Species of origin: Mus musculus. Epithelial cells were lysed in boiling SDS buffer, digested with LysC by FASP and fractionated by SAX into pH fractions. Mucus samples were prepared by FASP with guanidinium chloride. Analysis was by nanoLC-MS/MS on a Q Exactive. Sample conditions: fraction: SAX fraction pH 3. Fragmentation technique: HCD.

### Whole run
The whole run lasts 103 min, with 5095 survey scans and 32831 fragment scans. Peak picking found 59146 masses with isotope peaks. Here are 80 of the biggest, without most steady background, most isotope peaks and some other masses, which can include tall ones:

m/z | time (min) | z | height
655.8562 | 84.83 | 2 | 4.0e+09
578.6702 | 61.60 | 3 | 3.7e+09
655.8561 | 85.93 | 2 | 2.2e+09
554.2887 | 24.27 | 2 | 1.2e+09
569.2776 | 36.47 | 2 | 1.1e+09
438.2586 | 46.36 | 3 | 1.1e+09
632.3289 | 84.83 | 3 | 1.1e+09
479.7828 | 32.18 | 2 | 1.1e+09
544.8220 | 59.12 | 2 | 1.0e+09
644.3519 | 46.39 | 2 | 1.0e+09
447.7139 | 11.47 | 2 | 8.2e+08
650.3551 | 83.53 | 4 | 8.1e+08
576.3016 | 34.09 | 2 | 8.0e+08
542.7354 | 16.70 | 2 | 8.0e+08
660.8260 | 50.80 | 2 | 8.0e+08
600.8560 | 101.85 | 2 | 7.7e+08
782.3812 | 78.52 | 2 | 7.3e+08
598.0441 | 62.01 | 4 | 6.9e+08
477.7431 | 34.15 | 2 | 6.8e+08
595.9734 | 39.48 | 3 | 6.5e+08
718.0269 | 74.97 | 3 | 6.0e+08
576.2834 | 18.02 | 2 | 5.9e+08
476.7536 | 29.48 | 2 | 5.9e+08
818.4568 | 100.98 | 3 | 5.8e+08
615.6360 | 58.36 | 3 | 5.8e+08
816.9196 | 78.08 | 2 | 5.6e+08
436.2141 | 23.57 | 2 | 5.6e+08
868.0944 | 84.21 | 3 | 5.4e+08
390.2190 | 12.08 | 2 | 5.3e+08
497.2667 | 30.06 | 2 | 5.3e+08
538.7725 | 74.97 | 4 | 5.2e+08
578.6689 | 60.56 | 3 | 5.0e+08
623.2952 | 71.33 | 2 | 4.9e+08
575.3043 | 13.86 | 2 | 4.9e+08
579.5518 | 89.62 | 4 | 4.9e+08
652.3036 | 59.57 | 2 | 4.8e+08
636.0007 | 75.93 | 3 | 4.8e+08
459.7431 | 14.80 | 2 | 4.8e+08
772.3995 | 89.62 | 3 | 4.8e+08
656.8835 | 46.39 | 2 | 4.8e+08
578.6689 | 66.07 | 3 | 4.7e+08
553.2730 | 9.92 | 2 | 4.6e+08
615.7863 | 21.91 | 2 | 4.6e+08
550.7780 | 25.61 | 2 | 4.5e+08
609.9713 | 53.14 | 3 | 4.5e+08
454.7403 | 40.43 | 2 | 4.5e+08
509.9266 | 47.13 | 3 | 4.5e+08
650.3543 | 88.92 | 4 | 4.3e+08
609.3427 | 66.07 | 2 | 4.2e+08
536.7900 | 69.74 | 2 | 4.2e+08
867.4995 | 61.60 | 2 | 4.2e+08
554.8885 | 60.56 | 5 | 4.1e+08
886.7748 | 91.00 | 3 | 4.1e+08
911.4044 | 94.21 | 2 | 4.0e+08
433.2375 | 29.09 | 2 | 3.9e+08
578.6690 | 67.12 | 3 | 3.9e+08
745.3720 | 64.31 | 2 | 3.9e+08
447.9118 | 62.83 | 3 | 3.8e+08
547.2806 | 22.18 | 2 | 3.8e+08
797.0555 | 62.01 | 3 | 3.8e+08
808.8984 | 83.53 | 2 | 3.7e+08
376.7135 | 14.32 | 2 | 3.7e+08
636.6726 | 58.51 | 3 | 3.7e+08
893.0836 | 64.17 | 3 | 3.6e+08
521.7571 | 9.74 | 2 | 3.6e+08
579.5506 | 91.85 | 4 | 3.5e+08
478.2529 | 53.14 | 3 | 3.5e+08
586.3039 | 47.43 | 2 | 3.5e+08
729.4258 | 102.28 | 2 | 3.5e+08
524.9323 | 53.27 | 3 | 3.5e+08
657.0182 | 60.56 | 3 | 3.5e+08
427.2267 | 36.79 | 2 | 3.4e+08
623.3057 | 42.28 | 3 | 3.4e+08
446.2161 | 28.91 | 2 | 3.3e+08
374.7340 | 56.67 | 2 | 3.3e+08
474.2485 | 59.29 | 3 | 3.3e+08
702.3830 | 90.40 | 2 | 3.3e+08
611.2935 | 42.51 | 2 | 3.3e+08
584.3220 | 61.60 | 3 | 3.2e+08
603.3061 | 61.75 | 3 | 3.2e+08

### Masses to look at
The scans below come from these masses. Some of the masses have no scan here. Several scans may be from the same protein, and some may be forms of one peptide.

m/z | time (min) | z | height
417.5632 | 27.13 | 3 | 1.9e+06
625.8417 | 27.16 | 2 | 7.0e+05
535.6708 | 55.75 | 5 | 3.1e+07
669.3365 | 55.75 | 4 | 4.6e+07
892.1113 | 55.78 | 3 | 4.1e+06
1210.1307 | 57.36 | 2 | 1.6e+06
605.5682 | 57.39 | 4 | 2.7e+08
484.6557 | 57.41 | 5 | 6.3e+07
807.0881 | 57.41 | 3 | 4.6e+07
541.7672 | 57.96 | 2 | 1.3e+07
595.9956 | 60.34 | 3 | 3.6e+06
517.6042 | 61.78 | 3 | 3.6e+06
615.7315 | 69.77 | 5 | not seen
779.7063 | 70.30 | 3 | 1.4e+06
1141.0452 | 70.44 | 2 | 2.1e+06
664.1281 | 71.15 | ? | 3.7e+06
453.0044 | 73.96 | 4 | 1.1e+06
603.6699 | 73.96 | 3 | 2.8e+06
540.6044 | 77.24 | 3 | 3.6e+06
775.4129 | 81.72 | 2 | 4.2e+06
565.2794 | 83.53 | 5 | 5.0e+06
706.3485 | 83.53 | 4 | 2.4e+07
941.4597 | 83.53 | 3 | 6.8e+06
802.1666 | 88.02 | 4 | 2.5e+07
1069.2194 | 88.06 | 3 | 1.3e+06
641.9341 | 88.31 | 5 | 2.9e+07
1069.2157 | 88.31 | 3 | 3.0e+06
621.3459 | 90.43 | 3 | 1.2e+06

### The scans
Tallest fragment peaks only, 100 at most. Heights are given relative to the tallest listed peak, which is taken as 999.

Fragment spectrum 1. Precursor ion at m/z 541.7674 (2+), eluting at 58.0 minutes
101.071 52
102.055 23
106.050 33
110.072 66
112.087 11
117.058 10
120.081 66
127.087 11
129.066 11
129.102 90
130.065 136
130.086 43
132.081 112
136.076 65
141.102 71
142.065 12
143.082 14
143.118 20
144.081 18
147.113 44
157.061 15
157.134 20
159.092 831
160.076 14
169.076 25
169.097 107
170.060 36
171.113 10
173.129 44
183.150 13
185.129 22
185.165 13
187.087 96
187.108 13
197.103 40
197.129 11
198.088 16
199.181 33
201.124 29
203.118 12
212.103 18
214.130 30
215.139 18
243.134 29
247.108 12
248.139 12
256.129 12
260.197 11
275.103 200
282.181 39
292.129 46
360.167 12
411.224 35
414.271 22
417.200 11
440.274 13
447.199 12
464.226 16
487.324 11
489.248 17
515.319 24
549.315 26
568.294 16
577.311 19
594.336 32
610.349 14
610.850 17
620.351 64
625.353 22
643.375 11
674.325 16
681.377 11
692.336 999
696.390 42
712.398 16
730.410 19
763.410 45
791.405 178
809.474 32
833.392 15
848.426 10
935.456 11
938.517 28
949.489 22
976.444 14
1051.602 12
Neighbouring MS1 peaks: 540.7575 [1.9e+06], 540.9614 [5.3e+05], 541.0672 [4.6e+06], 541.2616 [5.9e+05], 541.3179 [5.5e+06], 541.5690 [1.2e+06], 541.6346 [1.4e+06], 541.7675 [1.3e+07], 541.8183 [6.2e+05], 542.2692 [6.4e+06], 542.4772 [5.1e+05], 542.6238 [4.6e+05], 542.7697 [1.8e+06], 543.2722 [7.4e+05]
Interpreted peaks:
106.05: y1
292.13: y2
214.13: b2
464.23: b4
577.31: b5
692.34: b6
791.41: b7
489.25: b8++
197.10: b2-NH3
360.17: b3-NH3
447.20: b4-NH3
674.33: b6-H2O
549.32: a5
763.41: a7
173.13: internal SL-CO
201.12: internal SL
112.09: imm(R-NH3)
136.08: imm(Y)
159.09: imm(W)
Sequences that fit: {"GRYSLDVWS": "99%"}

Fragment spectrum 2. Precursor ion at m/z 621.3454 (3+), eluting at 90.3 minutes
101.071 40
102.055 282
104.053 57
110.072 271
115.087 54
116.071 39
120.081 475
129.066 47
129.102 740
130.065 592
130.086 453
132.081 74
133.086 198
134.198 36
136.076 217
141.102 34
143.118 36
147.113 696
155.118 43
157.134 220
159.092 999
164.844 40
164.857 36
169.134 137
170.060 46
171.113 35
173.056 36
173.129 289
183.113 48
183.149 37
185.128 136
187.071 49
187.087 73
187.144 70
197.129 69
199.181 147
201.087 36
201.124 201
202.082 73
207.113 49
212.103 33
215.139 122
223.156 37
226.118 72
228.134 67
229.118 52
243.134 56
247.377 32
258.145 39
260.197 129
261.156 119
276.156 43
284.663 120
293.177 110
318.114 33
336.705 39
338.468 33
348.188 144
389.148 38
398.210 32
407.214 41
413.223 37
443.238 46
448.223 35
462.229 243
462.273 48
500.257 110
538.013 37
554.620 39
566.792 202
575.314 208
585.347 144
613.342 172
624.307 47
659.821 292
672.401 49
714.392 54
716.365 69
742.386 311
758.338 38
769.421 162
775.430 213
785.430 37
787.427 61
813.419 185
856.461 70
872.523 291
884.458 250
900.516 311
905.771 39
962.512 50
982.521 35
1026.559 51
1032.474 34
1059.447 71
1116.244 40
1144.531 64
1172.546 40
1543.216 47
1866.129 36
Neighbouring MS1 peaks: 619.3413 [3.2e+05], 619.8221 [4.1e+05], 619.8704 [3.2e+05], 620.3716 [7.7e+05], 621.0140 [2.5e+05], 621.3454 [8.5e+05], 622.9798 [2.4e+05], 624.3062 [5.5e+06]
Interpreted peaks:
147.11: y1
261.16: y2
348.19: y3
462.23: y4
575.31: y5
775.43: y7
215.14: b2
787.43: b7
900.52: b8
129.10: y1-H2O
130.09: y1-NH3
197.13: b2-H2O
769.42: b7-H2O
187.14: a2
872.52: a8
102.06: imm(E)
159.09: imm(W)
Sequences that fit: {"LTERTVSLWSLINSNK at M+1": "99%"}

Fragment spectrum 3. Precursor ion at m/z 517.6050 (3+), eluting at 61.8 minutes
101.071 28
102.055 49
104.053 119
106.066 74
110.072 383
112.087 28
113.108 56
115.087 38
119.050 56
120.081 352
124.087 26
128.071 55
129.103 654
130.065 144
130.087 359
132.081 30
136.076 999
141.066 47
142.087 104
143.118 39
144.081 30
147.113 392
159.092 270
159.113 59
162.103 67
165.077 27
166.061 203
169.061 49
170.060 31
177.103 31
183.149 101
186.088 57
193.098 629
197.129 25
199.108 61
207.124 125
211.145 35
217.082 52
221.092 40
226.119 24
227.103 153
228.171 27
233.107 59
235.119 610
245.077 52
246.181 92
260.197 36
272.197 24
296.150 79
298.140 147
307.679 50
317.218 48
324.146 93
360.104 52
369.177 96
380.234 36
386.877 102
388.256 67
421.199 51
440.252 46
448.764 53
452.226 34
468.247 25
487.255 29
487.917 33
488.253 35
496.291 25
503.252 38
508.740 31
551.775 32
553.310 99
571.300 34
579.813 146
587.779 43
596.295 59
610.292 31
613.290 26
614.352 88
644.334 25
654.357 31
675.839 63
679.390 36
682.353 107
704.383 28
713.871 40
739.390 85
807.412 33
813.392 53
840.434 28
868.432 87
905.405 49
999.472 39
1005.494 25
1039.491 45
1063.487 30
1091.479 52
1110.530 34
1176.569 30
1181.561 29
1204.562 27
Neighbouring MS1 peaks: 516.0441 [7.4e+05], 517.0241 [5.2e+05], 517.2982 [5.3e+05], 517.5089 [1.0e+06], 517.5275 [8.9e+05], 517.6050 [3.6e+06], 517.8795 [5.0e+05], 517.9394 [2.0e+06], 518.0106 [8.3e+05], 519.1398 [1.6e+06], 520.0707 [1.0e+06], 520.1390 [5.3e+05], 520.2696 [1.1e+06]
Interpreted peaks: -
Sequences that fit: not identified

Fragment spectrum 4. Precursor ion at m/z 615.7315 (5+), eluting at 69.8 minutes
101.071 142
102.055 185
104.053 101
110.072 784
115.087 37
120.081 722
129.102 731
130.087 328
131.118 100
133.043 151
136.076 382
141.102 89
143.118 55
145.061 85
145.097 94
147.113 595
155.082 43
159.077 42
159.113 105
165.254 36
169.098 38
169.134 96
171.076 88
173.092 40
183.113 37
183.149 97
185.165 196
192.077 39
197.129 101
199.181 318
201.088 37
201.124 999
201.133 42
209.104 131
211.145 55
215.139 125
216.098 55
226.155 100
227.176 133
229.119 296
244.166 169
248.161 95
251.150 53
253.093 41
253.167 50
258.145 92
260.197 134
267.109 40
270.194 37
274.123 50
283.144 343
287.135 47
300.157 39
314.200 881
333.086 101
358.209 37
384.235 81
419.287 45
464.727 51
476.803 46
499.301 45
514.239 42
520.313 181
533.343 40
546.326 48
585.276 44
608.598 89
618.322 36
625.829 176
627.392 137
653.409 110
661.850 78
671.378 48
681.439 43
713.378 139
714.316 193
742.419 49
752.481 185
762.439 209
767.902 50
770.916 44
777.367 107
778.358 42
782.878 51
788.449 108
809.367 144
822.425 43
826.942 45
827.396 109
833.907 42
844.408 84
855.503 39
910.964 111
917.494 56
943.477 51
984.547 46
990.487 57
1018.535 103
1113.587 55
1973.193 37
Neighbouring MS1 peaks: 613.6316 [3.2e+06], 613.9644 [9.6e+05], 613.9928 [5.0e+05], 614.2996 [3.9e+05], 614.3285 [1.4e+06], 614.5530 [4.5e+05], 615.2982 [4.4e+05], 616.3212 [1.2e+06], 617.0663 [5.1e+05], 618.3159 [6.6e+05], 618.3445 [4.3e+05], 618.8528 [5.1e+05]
Interpreted peaks:
147.11: y1
244.17: y2
358.21: y3
627.39: y5
314.20: y5++
742.42: y6
855.50: y7
984.55: y8
1113.59: y9
625.83: y10++
767.90: y13++
990.49: y17++
229.12: b2
300.16: b3
671.38: b6
713.38: b13++
826.94: b15++
129.10: y1-H2O
130.09: y1-NH3
226.16: y2-H2O
201.12: a2
333.09: internal C(cam)GD
384.24: internal LRN
102.06: imm(E)
110.07: imm(H)
133.04: imm(C(cam))
Sequences that fit: {"DLASRKPLVLC(cam)GDLNVAHEEIDLRNPK at M+2": "99%"}

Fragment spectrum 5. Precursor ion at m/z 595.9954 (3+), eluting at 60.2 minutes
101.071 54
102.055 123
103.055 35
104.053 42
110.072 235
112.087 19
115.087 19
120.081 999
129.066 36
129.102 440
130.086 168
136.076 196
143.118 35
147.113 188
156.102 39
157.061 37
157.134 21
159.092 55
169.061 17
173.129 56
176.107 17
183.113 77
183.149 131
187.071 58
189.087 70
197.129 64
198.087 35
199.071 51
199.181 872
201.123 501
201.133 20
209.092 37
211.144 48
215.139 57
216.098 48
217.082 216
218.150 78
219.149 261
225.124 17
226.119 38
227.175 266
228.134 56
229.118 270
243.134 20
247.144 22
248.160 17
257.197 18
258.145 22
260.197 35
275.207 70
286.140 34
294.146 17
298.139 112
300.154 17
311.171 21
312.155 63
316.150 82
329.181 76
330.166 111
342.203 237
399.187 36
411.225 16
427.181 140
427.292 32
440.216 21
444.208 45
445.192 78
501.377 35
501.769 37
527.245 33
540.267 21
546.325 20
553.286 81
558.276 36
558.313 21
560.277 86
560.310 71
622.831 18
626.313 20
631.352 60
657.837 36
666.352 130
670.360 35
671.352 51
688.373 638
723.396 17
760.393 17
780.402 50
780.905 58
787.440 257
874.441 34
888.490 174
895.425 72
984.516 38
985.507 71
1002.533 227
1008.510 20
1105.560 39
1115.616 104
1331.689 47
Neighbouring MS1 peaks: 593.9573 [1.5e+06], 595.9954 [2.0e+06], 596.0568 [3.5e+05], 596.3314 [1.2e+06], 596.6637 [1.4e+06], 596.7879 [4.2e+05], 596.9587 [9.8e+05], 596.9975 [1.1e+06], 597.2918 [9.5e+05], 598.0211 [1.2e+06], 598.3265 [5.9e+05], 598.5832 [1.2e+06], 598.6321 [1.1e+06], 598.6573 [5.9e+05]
Interpreted peaks:
147.11: y1
218.15: y2
560.31: y5
631.35: y6
688.37: y7
787.44: y8
888.49: y9
1002.53: y10
501.77: y10++
1115.62: y11
558.31: y11++
622.83: y12++
1331.69: y13
666.35: y13++
780.40: y15++
227.18: b2
342.20: b3
129.10: y1-H2O
130.09: y1-NH3
201.12: y2-NH3
329.18: y3-H2O
330.17: y3-NH3
670.36: y7-H2O
984.52: y10-H2O
985.51: y10-NH3
657.84: y13-NH3++
199.18: a2
101.07: internal GA-CO
129.07: internal GA
189.09: internal SE-CO
198.09: internal NT-H2O
199.07: internal SE-H2O
215.14: internal EL-CO
216.10: internal NT
217.08: internal SE
225.12: internal EL-H2O
228.13: internal LN
229.12: internal LD
243.13: internal EL
258.15: internal TVG
298.14: internal DIS-H2O
316.15: internal DIS
444.21: internal SELN
445.19: internal DISE
102.06: imm(E)
112.09: imm(R-NH3)
780.91: y15++ M+1
Sequences that fit: {"LLDISELNTVGAGREAK": "99%"}

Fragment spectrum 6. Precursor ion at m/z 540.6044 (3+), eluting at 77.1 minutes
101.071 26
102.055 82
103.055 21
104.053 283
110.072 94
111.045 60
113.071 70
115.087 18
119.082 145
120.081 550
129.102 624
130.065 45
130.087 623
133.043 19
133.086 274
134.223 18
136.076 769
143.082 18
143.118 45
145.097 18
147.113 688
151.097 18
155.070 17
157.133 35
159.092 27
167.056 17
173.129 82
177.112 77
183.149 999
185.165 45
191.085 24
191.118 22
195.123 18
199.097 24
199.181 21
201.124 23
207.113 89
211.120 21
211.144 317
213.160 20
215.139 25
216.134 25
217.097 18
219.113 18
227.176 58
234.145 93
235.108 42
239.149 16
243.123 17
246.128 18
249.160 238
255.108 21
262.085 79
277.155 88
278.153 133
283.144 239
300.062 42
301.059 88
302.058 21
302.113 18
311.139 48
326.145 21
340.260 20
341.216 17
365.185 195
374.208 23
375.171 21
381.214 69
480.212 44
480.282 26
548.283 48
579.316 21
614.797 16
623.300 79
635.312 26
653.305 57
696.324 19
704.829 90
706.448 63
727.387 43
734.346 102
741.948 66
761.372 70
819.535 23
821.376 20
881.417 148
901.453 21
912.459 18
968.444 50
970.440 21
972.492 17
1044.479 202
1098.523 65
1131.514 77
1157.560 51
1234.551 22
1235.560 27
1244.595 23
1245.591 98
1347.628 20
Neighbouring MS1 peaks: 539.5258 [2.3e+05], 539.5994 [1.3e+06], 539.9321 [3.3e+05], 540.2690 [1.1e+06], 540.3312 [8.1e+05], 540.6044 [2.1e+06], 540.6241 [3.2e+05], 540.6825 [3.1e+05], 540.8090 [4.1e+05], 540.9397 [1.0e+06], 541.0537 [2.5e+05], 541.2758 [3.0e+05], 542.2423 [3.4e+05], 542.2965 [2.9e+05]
Interpreted peaks:
147.11: y1
278.15: y2
365.19: y3
480.21: y4
912.46: y7
1098.52: y9
1245.59: y10
623.30: y10++
704.83: y11++
761.37: y12++
211.14: b2
374.21: b3
129.10: y1-H2O
130.09: y1-NH3
696.32: y11-NH3++
183.15: a2
191.12: internal FA-CO
219.11: internal FA
249.16: internal LY-CO
277.16: internal LY
283.14: internal YF-CO
311.14: internal YF
548.28: internal DRLY
104.05: imm(M)
120.08: imm(F)
136.08: imm(Y)
Sequences that fit: {"PLYFADRLYDSMK at M+1": "90%"}

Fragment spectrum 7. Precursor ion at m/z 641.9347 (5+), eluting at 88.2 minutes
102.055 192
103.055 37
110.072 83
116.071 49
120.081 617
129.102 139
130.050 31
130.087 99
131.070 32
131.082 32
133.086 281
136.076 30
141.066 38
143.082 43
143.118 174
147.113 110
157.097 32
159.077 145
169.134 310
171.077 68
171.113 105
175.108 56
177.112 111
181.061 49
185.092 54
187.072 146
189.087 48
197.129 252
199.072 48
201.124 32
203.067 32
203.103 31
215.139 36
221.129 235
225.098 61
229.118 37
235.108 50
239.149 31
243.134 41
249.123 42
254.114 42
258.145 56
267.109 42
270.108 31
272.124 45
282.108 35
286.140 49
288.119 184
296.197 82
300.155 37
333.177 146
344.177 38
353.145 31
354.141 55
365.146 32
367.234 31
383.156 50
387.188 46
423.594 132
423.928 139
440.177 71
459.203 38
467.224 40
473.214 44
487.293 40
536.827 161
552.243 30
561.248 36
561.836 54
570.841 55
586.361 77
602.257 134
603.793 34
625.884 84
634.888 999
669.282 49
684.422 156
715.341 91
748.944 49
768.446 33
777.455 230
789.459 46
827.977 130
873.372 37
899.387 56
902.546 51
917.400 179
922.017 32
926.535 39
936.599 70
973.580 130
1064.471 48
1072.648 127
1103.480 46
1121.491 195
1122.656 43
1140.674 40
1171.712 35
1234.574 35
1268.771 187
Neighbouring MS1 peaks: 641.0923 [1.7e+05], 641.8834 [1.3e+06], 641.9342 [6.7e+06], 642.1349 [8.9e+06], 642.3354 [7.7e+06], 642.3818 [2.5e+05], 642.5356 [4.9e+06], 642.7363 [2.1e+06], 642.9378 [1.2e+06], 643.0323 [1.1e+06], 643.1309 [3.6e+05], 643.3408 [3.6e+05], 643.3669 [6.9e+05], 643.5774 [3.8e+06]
Interpreted peaks:
147.11: y1
333.18: y3
789.46: y7
902.55: y8
973.58: y9
487.29: y9++
1072.65: y10
536.83: y10++
1171.71: y11
586.36: y11++
1268.77: y12
634.89: y12++
423.59: y12+++
684.42: y13++
748.94: y14++
777.46: y15++
827.98: y16++
922.02: y18++
249.12: b2
473.21: b4
602.26: b5
715.34: b6
917.40: b8
459.20: b8++
1064.47: b9
1121.49: b10
561.25: b10++
1234.57: b11
129.10: y1-H2O
130.09: y1-NH3
258.15: y2-H2O
625.88: y12-H2O++
768.45: y15-H2O++
899.39: b8-H2O
1103.48: b10-H2O
552.24: b10-H2O++
221.13: a2
131.08: internal TG-CO
141.07: internal TG-H2O
143.12: internal GL-CO
159.08: internal TG
169.13: internal VP-CO
171.08: internal ST-H2O
171.11: internal GL
175.11: internal TT-CO
185.09: internal TT-H2O
187.07: internal GE
189.09: internal ST
197.13: internal VP
201.12: internal LS
203.07: internal SD
203.10: internal TT
215.14: internal EL-CO
225.10: internal SH
229.12: internal EV
235.11: internal FS
243.13: internal EL
267.11: internal HE
270.11: internal TGE-H2O
286.14: internal GEV
288.12: internal TGE
296.20: internal VPV
300.16: internal GLE
354.14: internal SHE
367.23: internal PVVA
387.19: internal GLES
467.22: internal SHEL
102.06: imm(E)
110.07: imm(H)
120.08: imm(F)
423.93: y12+++ M+1
Sequences that fit: {"TFSHELSDFGLESTTGEVPVVAIRTAKGEK": "99%"}

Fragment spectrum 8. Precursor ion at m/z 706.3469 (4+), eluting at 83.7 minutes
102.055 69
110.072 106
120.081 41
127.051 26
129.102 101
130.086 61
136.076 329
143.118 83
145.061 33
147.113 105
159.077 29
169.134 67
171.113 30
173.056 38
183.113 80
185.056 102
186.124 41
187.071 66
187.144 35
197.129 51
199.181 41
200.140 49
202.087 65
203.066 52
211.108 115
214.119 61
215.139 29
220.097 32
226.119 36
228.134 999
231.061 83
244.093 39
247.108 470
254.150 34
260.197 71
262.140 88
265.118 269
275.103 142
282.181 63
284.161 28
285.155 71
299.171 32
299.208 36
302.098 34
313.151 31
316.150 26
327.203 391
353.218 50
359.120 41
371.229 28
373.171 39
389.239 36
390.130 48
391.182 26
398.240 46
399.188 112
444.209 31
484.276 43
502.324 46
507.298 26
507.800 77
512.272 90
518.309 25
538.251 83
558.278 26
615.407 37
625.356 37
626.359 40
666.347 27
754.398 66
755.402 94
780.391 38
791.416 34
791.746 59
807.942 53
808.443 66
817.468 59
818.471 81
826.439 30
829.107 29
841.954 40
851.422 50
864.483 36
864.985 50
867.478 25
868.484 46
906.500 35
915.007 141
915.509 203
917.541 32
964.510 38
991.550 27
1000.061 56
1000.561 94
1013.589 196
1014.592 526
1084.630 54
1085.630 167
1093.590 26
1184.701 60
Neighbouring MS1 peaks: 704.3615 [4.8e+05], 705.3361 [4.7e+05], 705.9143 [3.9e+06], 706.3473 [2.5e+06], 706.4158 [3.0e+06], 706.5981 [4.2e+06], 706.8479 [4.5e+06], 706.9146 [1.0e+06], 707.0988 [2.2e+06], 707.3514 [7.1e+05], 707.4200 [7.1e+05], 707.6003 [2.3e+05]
Interpreted peaks:
147.11: y1
262.14: y2
391.18: y3
538.25: y4
666.35: y5
780.39: y6
851.42: y7
964.51: y8
807.94: y13++
864.48: y14++
915.01: y15++
1000.06: y17++
129.10: y1-H2O
130.09: y1-NH3
373.17: y3-H2O
906.50: y15-NH3++
991.55: y17-NH3++
275.10: b2-H2O
390.13: b3-H2O
102.06: a1
265.12: a2
244.09: internal GEG
299.17: internal LAN
302.10: internal N(deam)GE
359.12: internal N(deam)GEG
518.31: internal TIFR
110.07: imm(H)
120.08: imm(F)
136.08: imm(Y)
808.44: y13++ M+1
864.99: y14++ M+1
915.51: y15++ M+1
1000.56: y17++ M+1
Sequences that fit: {"EYDDN(deam)GEGITIFRPLHLANKFEDK": "90%"}

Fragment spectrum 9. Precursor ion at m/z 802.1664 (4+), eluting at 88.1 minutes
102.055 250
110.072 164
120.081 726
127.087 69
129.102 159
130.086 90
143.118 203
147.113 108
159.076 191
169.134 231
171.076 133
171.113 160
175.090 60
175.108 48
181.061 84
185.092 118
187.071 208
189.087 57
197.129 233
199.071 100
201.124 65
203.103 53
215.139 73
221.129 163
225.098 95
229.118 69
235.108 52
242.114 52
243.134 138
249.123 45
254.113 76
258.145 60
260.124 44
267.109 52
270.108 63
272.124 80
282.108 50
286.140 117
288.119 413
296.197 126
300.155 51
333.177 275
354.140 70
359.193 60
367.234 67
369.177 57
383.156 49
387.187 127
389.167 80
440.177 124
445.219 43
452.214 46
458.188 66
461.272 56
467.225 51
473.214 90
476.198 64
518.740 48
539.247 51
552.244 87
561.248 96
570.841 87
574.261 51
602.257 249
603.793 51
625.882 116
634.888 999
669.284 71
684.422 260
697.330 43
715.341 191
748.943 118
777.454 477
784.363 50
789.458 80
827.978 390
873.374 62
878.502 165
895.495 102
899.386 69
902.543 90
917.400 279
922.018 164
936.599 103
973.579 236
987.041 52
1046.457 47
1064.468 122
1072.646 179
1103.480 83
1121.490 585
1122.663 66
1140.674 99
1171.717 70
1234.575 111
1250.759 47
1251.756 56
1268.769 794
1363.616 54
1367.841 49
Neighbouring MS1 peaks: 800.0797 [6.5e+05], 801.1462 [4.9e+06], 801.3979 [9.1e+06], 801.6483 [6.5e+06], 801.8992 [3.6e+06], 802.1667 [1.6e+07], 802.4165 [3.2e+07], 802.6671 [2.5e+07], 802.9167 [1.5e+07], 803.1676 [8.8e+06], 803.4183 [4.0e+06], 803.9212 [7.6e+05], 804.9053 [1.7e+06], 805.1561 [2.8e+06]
The same neutral mass as scan 7, in a different charge state and at about the same time. The peaks in common include scan 7's y11, y12, y12++, y13++, y14++, y15++, y16++ and y18++.
Interpreted peaks:
147.11: y1
333.18: y3
461.27: y4
789.46: y7
902.54: y8
973.58: y9
1072.65: y10
1171.72: y11
1268.77: y12
634.89: y12++
1367.84: y13
684.42: y13++
748.94: y14++
777.45: y15++
827.98: y16++
878.50: y17++
922.02: y18++
249.12: b2
473.21: b4
602.26: b5
715.34: b6
917.40: b8
1064.47: b9
1121.49: b10
561.25: b10++
1234.58: b11
1363.62: b12
129.10: y1-H2O
130.09: y1-NH3
258.15: y2-H2O
1250.76: y12-H2O
625.88: y12-H2O++
697.33: b6-H2O
784.36: b7-H2O
899.39: b8-H2O
1046.46: b9-H2O
1103.48: b10-H2O
552.24: b10-H2O++
221.13: a2
445.22: a4
574.26: a5
143.12: internal GL-CO
159.08: internal TG
169.13: internal VP-CO
171.08: internal ST-H2O
171.11: internal GL
175.11: internal TT-CO
185.09: internal TT-H2O
187.07: internal GE
189.09: internal ST
197.13: internal VP
201.12: internal LS
203.10: internal TT
215.14: internal EL-CO
225.10: internal SH
229.12: internal EV
235.11: internal FS
242.11: internal TTG-H2O
243.13: internal EL
260.12: internal TTG
267.11: internal HE
270.11: internal TGE-H2O
286.14: internal GEV
288.12: internal TGE
296.20: internal VPV
300.16: internal GLE
354.14: internal SHE
367.23: internal PVVA
387.19: internal GLES
389.17: internal TTGE
467.23: internal SHEL
102.06: imm(E)
110.07: imm(H)
120.08: imm(F)
1251.76: y12-H2O M+1
Sequences that fit: {"TFSHELSDFGLESTTGEVPVVAIRTAKGEK": "99%"}

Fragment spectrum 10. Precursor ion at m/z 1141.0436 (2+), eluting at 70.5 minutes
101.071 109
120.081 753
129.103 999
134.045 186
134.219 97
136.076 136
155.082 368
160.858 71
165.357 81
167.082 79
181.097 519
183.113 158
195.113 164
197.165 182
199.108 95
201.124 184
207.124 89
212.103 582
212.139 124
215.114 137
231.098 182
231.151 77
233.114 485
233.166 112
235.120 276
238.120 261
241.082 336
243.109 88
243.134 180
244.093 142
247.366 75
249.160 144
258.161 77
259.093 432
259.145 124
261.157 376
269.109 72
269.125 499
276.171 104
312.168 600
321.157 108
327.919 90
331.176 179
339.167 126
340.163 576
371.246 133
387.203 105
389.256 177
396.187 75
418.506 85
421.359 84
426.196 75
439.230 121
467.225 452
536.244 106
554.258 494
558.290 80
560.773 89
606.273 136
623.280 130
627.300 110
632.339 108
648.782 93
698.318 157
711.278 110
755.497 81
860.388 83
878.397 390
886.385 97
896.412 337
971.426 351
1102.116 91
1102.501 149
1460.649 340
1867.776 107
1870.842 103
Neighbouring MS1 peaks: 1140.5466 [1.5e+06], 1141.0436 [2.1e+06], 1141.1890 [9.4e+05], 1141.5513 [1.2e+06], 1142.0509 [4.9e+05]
Interpreted peaks:
261.16: y2
606.27: y5
971.43: y8
276.17: b2
389.26: b3
632.34: b5
129.10: y1-H2O
258.16: b2-H2O
259.15: b2-NH3
371.25: b3-H2O
101.07: imm(Q)
120.08: imm(F)
Sequences that fit: {"KFIQDSIFGLC(cam)PHMTEDNK at M+1": "85%"}

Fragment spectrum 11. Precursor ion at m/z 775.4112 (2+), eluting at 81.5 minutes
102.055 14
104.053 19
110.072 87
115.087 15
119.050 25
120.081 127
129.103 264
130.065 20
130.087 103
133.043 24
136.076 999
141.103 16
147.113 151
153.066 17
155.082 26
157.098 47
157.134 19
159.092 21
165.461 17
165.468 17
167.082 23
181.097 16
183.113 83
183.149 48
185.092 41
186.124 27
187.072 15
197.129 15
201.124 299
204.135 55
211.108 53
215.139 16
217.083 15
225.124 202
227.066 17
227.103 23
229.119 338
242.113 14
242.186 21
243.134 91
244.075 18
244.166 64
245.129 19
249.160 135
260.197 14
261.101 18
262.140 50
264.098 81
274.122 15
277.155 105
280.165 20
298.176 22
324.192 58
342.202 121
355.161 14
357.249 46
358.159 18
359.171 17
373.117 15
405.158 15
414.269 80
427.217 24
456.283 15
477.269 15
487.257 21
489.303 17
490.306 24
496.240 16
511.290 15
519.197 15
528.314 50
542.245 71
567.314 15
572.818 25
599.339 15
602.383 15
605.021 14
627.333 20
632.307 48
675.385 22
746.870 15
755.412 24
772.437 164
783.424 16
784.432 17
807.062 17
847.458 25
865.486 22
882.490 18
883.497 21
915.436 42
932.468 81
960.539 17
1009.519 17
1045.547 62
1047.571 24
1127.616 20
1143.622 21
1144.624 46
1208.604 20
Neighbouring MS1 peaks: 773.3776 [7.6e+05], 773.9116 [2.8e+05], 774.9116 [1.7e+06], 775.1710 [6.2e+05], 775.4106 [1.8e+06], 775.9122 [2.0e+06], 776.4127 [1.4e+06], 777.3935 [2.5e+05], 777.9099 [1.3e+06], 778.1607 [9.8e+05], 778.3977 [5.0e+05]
Interpreted peaks:
147.11: y1
260.20: y2
357.25: y3
414.27: y4
528.31: y5
675.39: y6
772.44: y7
932.47: y8
1045.55: y9
1208.60: y10
229.12: b2
342.20: b3
129.10: y1-H2O
130.09: y1-NH3
242.19: y2-H2O
511.29: y5-NH3
755.41: y7-NH3
915.44: y8-NH3
211.11: b2-H2O
324.19: b3-H2O
487.26: b4-H2O
102.06: a1
201.12: a2
155.08: internal GP
245.13: internal PF
249.16: internal IY-CO
274.12: internal IC(cam)
277.16: internal IY
359.17: internal PFN
405.16: internal C(cam)PF
120.08: imm(F)
133.04: imm(C(cam))
136.08: imm(Y)
Sequences that fit: {"EVIYIC(cam)PFNGPIK": "99%"}

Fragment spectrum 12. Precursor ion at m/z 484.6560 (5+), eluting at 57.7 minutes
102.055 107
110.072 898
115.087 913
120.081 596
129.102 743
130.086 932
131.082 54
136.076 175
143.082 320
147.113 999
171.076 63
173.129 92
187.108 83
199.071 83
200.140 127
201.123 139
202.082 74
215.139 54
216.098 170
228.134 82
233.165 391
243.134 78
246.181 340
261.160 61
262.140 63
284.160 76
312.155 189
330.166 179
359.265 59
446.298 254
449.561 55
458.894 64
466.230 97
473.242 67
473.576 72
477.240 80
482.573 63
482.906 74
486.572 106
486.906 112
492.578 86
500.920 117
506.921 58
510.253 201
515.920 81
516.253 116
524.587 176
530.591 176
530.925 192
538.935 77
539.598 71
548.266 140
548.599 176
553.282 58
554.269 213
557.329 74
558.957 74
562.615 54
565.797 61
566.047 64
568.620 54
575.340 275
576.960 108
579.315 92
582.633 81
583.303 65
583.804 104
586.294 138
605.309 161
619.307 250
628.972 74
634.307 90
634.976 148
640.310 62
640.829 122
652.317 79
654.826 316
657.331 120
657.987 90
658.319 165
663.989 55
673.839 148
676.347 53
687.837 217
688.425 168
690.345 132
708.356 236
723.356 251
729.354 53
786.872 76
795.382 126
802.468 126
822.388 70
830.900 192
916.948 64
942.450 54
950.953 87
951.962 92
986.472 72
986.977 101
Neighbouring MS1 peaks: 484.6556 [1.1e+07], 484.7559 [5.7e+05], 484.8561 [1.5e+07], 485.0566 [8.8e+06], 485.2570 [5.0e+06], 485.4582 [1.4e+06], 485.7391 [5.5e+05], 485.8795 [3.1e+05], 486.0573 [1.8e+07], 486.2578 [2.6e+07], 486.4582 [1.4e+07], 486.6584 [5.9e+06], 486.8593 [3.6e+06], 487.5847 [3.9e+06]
Interpreted peaks:
147.11: y1
246.18: y2
359.27: y3
446.30: y4
575.34: y5
688.43: y6
802.47: y7
143.08: b2
654.83: b11++
690.35: b12++
129.10: y1-H2O
130.09: y1-NH3
215.14: y4-NH3++
557.33: y5-H2O
115.09: a2
173.13: internal SL-CO
200.14: internal NL-CO
201.12: internal SL
202.08: internal SN
216.10: internal TN
228.13: internal NL
243.13: internal IE
312.16: internal IES-H2O
330.17: internal IES
102.06: imm(E)
110.07: imm(H)
120.08: imm(F)
136.08: imm(Y)
Sequences that fit: {"AASNLRDNYRFAHTNIESLVK": "99%"}

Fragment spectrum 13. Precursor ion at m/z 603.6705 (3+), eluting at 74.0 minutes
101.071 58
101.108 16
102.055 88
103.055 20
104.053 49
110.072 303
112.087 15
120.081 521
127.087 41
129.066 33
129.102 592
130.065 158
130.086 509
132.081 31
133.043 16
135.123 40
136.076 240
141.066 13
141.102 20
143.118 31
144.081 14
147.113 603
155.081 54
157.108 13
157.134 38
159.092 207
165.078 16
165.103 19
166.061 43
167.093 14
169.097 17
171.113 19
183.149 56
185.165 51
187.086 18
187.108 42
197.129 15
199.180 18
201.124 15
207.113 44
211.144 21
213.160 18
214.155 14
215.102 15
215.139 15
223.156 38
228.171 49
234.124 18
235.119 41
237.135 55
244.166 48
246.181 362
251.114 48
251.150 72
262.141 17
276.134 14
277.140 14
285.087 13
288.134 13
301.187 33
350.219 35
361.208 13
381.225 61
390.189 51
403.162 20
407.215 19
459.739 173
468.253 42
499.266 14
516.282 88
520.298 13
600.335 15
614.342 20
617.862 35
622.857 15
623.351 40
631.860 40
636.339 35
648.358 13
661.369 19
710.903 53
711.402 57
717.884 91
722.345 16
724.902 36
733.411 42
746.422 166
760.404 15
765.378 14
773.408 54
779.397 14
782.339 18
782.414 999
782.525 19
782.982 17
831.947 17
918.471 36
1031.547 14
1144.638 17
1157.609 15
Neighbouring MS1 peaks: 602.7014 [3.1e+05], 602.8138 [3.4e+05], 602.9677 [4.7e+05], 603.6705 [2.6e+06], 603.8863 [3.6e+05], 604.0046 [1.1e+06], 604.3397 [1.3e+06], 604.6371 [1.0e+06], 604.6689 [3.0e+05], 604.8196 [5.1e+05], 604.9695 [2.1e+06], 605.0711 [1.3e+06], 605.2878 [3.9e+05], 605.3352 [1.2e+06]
Interpreted peaks:
147.11: y1
246.18: y2
361.21: y3
251.11: b2
407.22: b3
520.30: b4
648.36: b5
779.40: b6
468.25: b7++
631.86: b10++
724.90: b11++
782.41: b12++
831.95: b13++
129.10: y1-H2O
130.09: y1-NH3
228.17: y2-H2O
390.19: b3-NH3
918.47: b7-NH3
459.74: b7-NH3++
516.28: b8-NH3++
1144.64: b9-NH3
622.86: b10-H2O++
623.35: b10-NH3++
773.41: b12-H2O++
187.11: internal DV-CO
197.13: internal LT-H2O
215.10: internal DV
215.14: internal LT
288.13: internal TW
403.16: internal TWD
101.07: imm(Q)
101.11: imm(K)
104.05: imm(M)
110.07: imm(H)
112.09: imm(R-NH3)
159.09: imm(W)
Sequences that fit: {"(ac)-AHRLQMRLLTWDVK": "99%"}

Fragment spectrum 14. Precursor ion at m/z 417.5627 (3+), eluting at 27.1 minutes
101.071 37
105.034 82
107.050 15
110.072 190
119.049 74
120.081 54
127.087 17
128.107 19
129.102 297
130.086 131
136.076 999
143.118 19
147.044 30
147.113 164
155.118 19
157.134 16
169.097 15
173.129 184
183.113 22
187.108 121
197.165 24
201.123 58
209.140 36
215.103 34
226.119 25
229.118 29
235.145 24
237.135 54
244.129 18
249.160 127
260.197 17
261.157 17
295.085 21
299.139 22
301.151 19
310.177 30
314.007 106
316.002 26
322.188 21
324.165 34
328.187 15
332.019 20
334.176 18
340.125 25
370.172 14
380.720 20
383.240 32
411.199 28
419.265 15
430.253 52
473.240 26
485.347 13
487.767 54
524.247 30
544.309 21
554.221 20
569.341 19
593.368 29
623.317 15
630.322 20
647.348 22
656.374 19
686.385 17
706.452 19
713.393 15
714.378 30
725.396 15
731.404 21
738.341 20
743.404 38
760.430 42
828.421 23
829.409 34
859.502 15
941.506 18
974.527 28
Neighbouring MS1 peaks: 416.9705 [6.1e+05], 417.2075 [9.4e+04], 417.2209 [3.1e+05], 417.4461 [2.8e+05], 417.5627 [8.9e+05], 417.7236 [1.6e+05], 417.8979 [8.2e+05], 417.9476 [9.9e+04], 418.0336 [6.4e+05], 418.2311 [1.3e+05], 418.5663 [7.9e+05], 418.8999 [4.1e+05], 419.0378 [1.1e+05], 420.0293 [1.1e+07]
Interpreted peaks:
147.11: y1
261.16: y2
647.35: y5
859.50: y7
430.25: y7++
974.53: y8
487.77: y8++
544.31: y9++
760.43: b6
380.72: b6++
129.10: y1-H2O
130.09: y1-NH3
244.13: y2-NH3
630.32: y5-NH3
473.24: b4-H2O
743.40: b6-NH3
249.16: a2
187.11: internal DV-CO
201.12: internal LD-CO
215.10: internal DV
229.12: internal LD
328.19: internal LDV
136.08: imm(Y)
Sequences that fit: {"YLDVIRETNK": "99%"}

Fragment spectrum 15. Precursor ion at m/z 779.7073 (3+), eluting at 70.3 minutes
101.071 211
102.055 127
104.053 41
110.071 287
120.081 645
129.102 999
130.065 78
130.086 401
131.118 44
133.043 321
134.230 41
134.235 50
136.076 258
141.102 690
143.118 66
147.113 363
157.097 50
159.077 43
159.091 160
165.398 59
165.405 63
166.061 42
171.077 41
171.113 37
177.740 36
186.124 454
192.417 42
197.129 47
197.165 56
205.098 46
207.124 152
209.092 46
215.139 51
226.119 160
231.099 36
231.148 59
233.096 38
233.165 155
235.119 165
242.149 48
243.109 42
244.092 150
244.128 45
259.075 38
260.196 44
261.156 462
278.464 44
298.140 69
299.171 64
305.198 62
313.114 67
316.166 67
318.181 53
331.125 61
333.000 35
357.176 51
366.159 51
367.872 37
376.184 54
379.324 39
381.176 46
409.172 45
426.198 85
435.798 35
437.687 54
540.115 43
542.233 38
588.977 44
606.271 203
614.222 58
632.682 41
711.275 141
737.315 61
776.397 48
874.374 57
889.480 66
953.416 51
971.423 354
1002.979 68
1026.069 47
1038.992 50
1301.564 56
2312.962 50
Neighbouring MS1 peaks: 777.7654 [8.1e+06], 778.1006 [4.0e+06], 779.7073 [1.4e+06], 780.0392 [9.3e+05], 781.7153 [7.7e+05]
Interpreted peaks:
147.11: y1
261.16: y2
376.18: y3
606.27: y5
737.32: y6
874.37: y7
437.69: y7++
971.42: y8
1301.56: y11
186.12: b1
776.40: b6
889.48: b7
1038.99: b17++
129.10: y1-H2O
130.09: y1-NH3
244.13: y2-NH3
953.42: y8-H2O
316.17: b2-NH3
305.20: a2
313.11: internal QDS-H2O
318.18: internal IFG
331.13: internal QDS
357.18: internal IQD
366.16: internal PHM
711.28: internal PHMTED
101.07: imm(Q)
102.06: imm(E)
104.05: imm(M)
110.07: imm(H)
120.08: imm(F)
133.04: imm(C(cam))
Sequences that fit: {"(cam)-KFIQDSIFGLC(cam)PHMTEDNK": "65%", "K(cam)FIQDSIFGLC(cam)PHMTEDNK": "5%"}
Localization is not certain.

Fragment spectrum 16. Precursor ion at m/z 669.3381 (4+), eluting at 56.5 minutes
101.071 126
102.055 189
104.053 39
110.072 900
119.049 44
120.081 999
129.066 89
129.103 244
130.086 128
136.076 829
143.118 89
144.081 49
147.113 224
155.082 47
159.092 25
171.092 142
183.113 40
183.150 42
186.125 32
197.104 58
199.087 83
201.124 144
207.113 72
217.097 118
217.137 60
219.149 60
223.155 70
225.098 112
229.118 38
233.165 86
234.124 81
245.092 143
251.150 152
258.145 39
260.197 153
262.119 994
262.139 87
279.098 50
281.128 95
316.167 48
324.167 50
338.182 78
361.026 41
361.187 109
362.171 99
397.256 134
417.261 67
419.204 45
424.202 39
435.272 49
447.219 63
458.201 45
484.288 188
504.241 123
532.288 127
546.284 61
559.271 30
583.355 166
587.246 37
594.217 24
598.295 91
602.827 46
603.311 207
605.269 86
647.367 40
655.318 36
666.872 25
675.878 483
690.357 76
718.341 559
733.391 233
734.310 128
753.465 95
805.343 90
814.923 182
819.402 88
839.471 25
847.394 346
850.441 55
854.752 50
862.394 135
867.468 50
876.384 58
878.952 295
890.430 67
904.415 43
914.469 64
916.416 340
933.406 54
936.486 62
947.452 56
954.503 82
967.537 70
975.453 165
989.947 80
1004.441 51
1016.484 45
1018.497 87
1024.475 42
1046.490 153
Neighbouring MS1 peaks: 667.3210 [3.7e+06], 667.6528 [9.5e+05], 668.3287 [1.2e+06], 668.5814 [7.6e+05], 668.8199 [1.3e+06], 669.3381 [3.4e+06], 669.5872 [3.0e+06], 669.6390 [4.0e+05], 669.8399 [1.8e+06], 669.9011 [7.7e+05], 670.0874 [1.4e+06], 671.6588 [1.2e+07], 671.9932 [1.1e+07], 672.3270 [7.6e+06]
Interpreted peaks:
147.11: y1
260.20: y2
397.26: y3
484.29: y4
583.36: y5
753.47: y7
647.37: y12++
675.88: y13++
733.39: y14++
814.92: y15++
850.44: y16++
878.95: y17++
914.47: y18++
417.26: b3
532.29: b4
847.39: b7
424.20: b7++
975.45: b9
1046.49: b10
989.95: b19++
129.10: y1-H2O
130.09: y1-NH3
666.87: y13-H2O++
233.17: a2
819.40: a7
947.45: a9
1018.50: a10
101.07: internal AG-CO
129.07: internal AG
155.08: internal GP
197.10: internal SH-CO
223.16: internal HL-CO
225.10: internal SH
251.15: internal HL
279.10: internal YD
324.17: internal VSH
338.18: internal SHL
419.20: internal FRD
458.20: internal RDGE
598.30: internal PRTADG
102.06: imm(E)
110.07: imm(H)
120.08: imm(F)
136.08: imm(Y)
Sequences that fit: {"IFRDGEEAGAYDGPRTADGIVSHLK": "99%"}

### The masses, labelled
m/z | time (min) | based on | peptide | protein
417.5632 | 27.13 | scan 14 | YLDVIRETNK | Mtm1
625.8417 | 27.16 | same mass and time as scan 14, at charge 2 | YLDVIRETNK | Mtm1
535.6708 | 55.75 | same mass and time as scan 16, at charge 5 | IFRDGEEAGAYDGPRTADGIVSHLK | Pdia3
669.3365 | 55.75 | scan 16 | IFRDGEEAGAYDGPRTADGIVSHLK | Pdia3
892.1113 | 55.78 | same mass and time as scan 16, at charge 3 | IFRDGEEAGAYDGPRTADGIVSHLK | Pdia3
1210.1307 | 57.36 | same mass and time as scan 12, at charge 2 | AASNLRDNYRFAHTNIESLVK | Pdia3
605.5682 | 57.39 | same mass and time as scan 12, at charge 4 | AASNLRDNYRFAHTNIESLVK | Pdia3
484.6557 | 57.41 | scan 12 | AASNLRDNYRFAHTNIESLVK | Pdia3
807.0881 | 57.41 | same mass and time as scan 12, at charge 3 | AASNLRDNYRFAHTNIESLVK | Pdia3
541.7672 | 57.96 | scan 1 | GRYSLDVWS | Por
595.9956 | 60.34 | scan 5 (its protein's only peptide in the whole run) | LLDISELNTVGAGREAK | Nelfa (rests on one peptide)
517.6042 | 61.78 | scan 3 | unlabelled | -
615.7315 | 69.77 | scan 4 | DLASRKPLVLC(cam)GDLNVAHEEIDLRNPK at M+2 | Apex1
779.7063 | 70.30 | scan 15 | (cam)-KFIQDSIFGLC(cam)PHMTEDNK (uncertain) | Pdia3, if the peptide is right
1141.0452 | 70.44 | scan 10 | KFIQDSIFGLC(cam)PHMTEDNK at M+1 | Pdia3
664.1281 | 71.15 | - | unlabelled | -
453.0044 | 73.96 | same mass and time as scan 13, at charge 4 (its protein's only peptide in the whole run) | (ac)-AHRLQMRLLTWDVK | Hdhd3 (rests on one peptide)
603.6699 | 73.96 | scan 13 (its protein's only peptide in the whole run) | (ac)-AHRLQMRLLTWDVK | Hdhd3 (rests on one peptide)
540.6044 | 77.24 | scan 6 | PLYFADRLYDSMK at M+1 | -
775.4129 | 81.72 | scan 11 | EVIYIC(cam)PFNGPIK | Mtm1
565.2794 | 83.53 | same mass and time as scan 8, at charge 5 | EYDDN(deam)GEGITIFRPLHLANKFEDK | Pdia3
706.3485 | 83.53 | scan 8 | EYDDN(deam)GEGITIFRPLHLANKFEDK | Pdia3
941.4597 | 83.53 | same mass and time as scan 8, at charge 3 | EYDDN(deam)GEGITIFRPLHLANKFEDK | Pdia3
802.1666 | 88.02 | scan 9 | TFSHELSDFGLESTTGEVPVVAIRTAKGEK | Pdia3
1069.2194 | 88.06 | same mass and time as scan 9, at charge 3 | TFSHELSDFGLESTTGEVPVVAIRTAKGEK | Pdia3
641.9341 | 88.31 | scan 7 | TFSHELSDFGLESTTGEVPVVAIRTAKGEK | Pdia3
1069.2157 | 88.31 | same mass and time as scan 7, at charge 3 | TFSHELSDFGLESTTGEVPVVAIRTAKGEK | Pdia3
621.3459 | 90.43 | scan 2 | LTERTVSLWSLINSNK at M+1 | Mtm1

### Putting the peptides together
- Scans 2, 11 and 14: 3 peptides of Myotubularin (Mtm1, Q9Z2C5). These scans cover residues 48-60, 260-269 and 491-506 of its 603 residues.
- Scans 7, 8, 9, 10, 12 and 16: 5 peptides of Protein disulfide-isomerase A3 (Pdia3, P27773). These scans cover residues 105-129, 174-218, 234-252 and 306-335 of its 505 residues. Scan 15 may belong here too.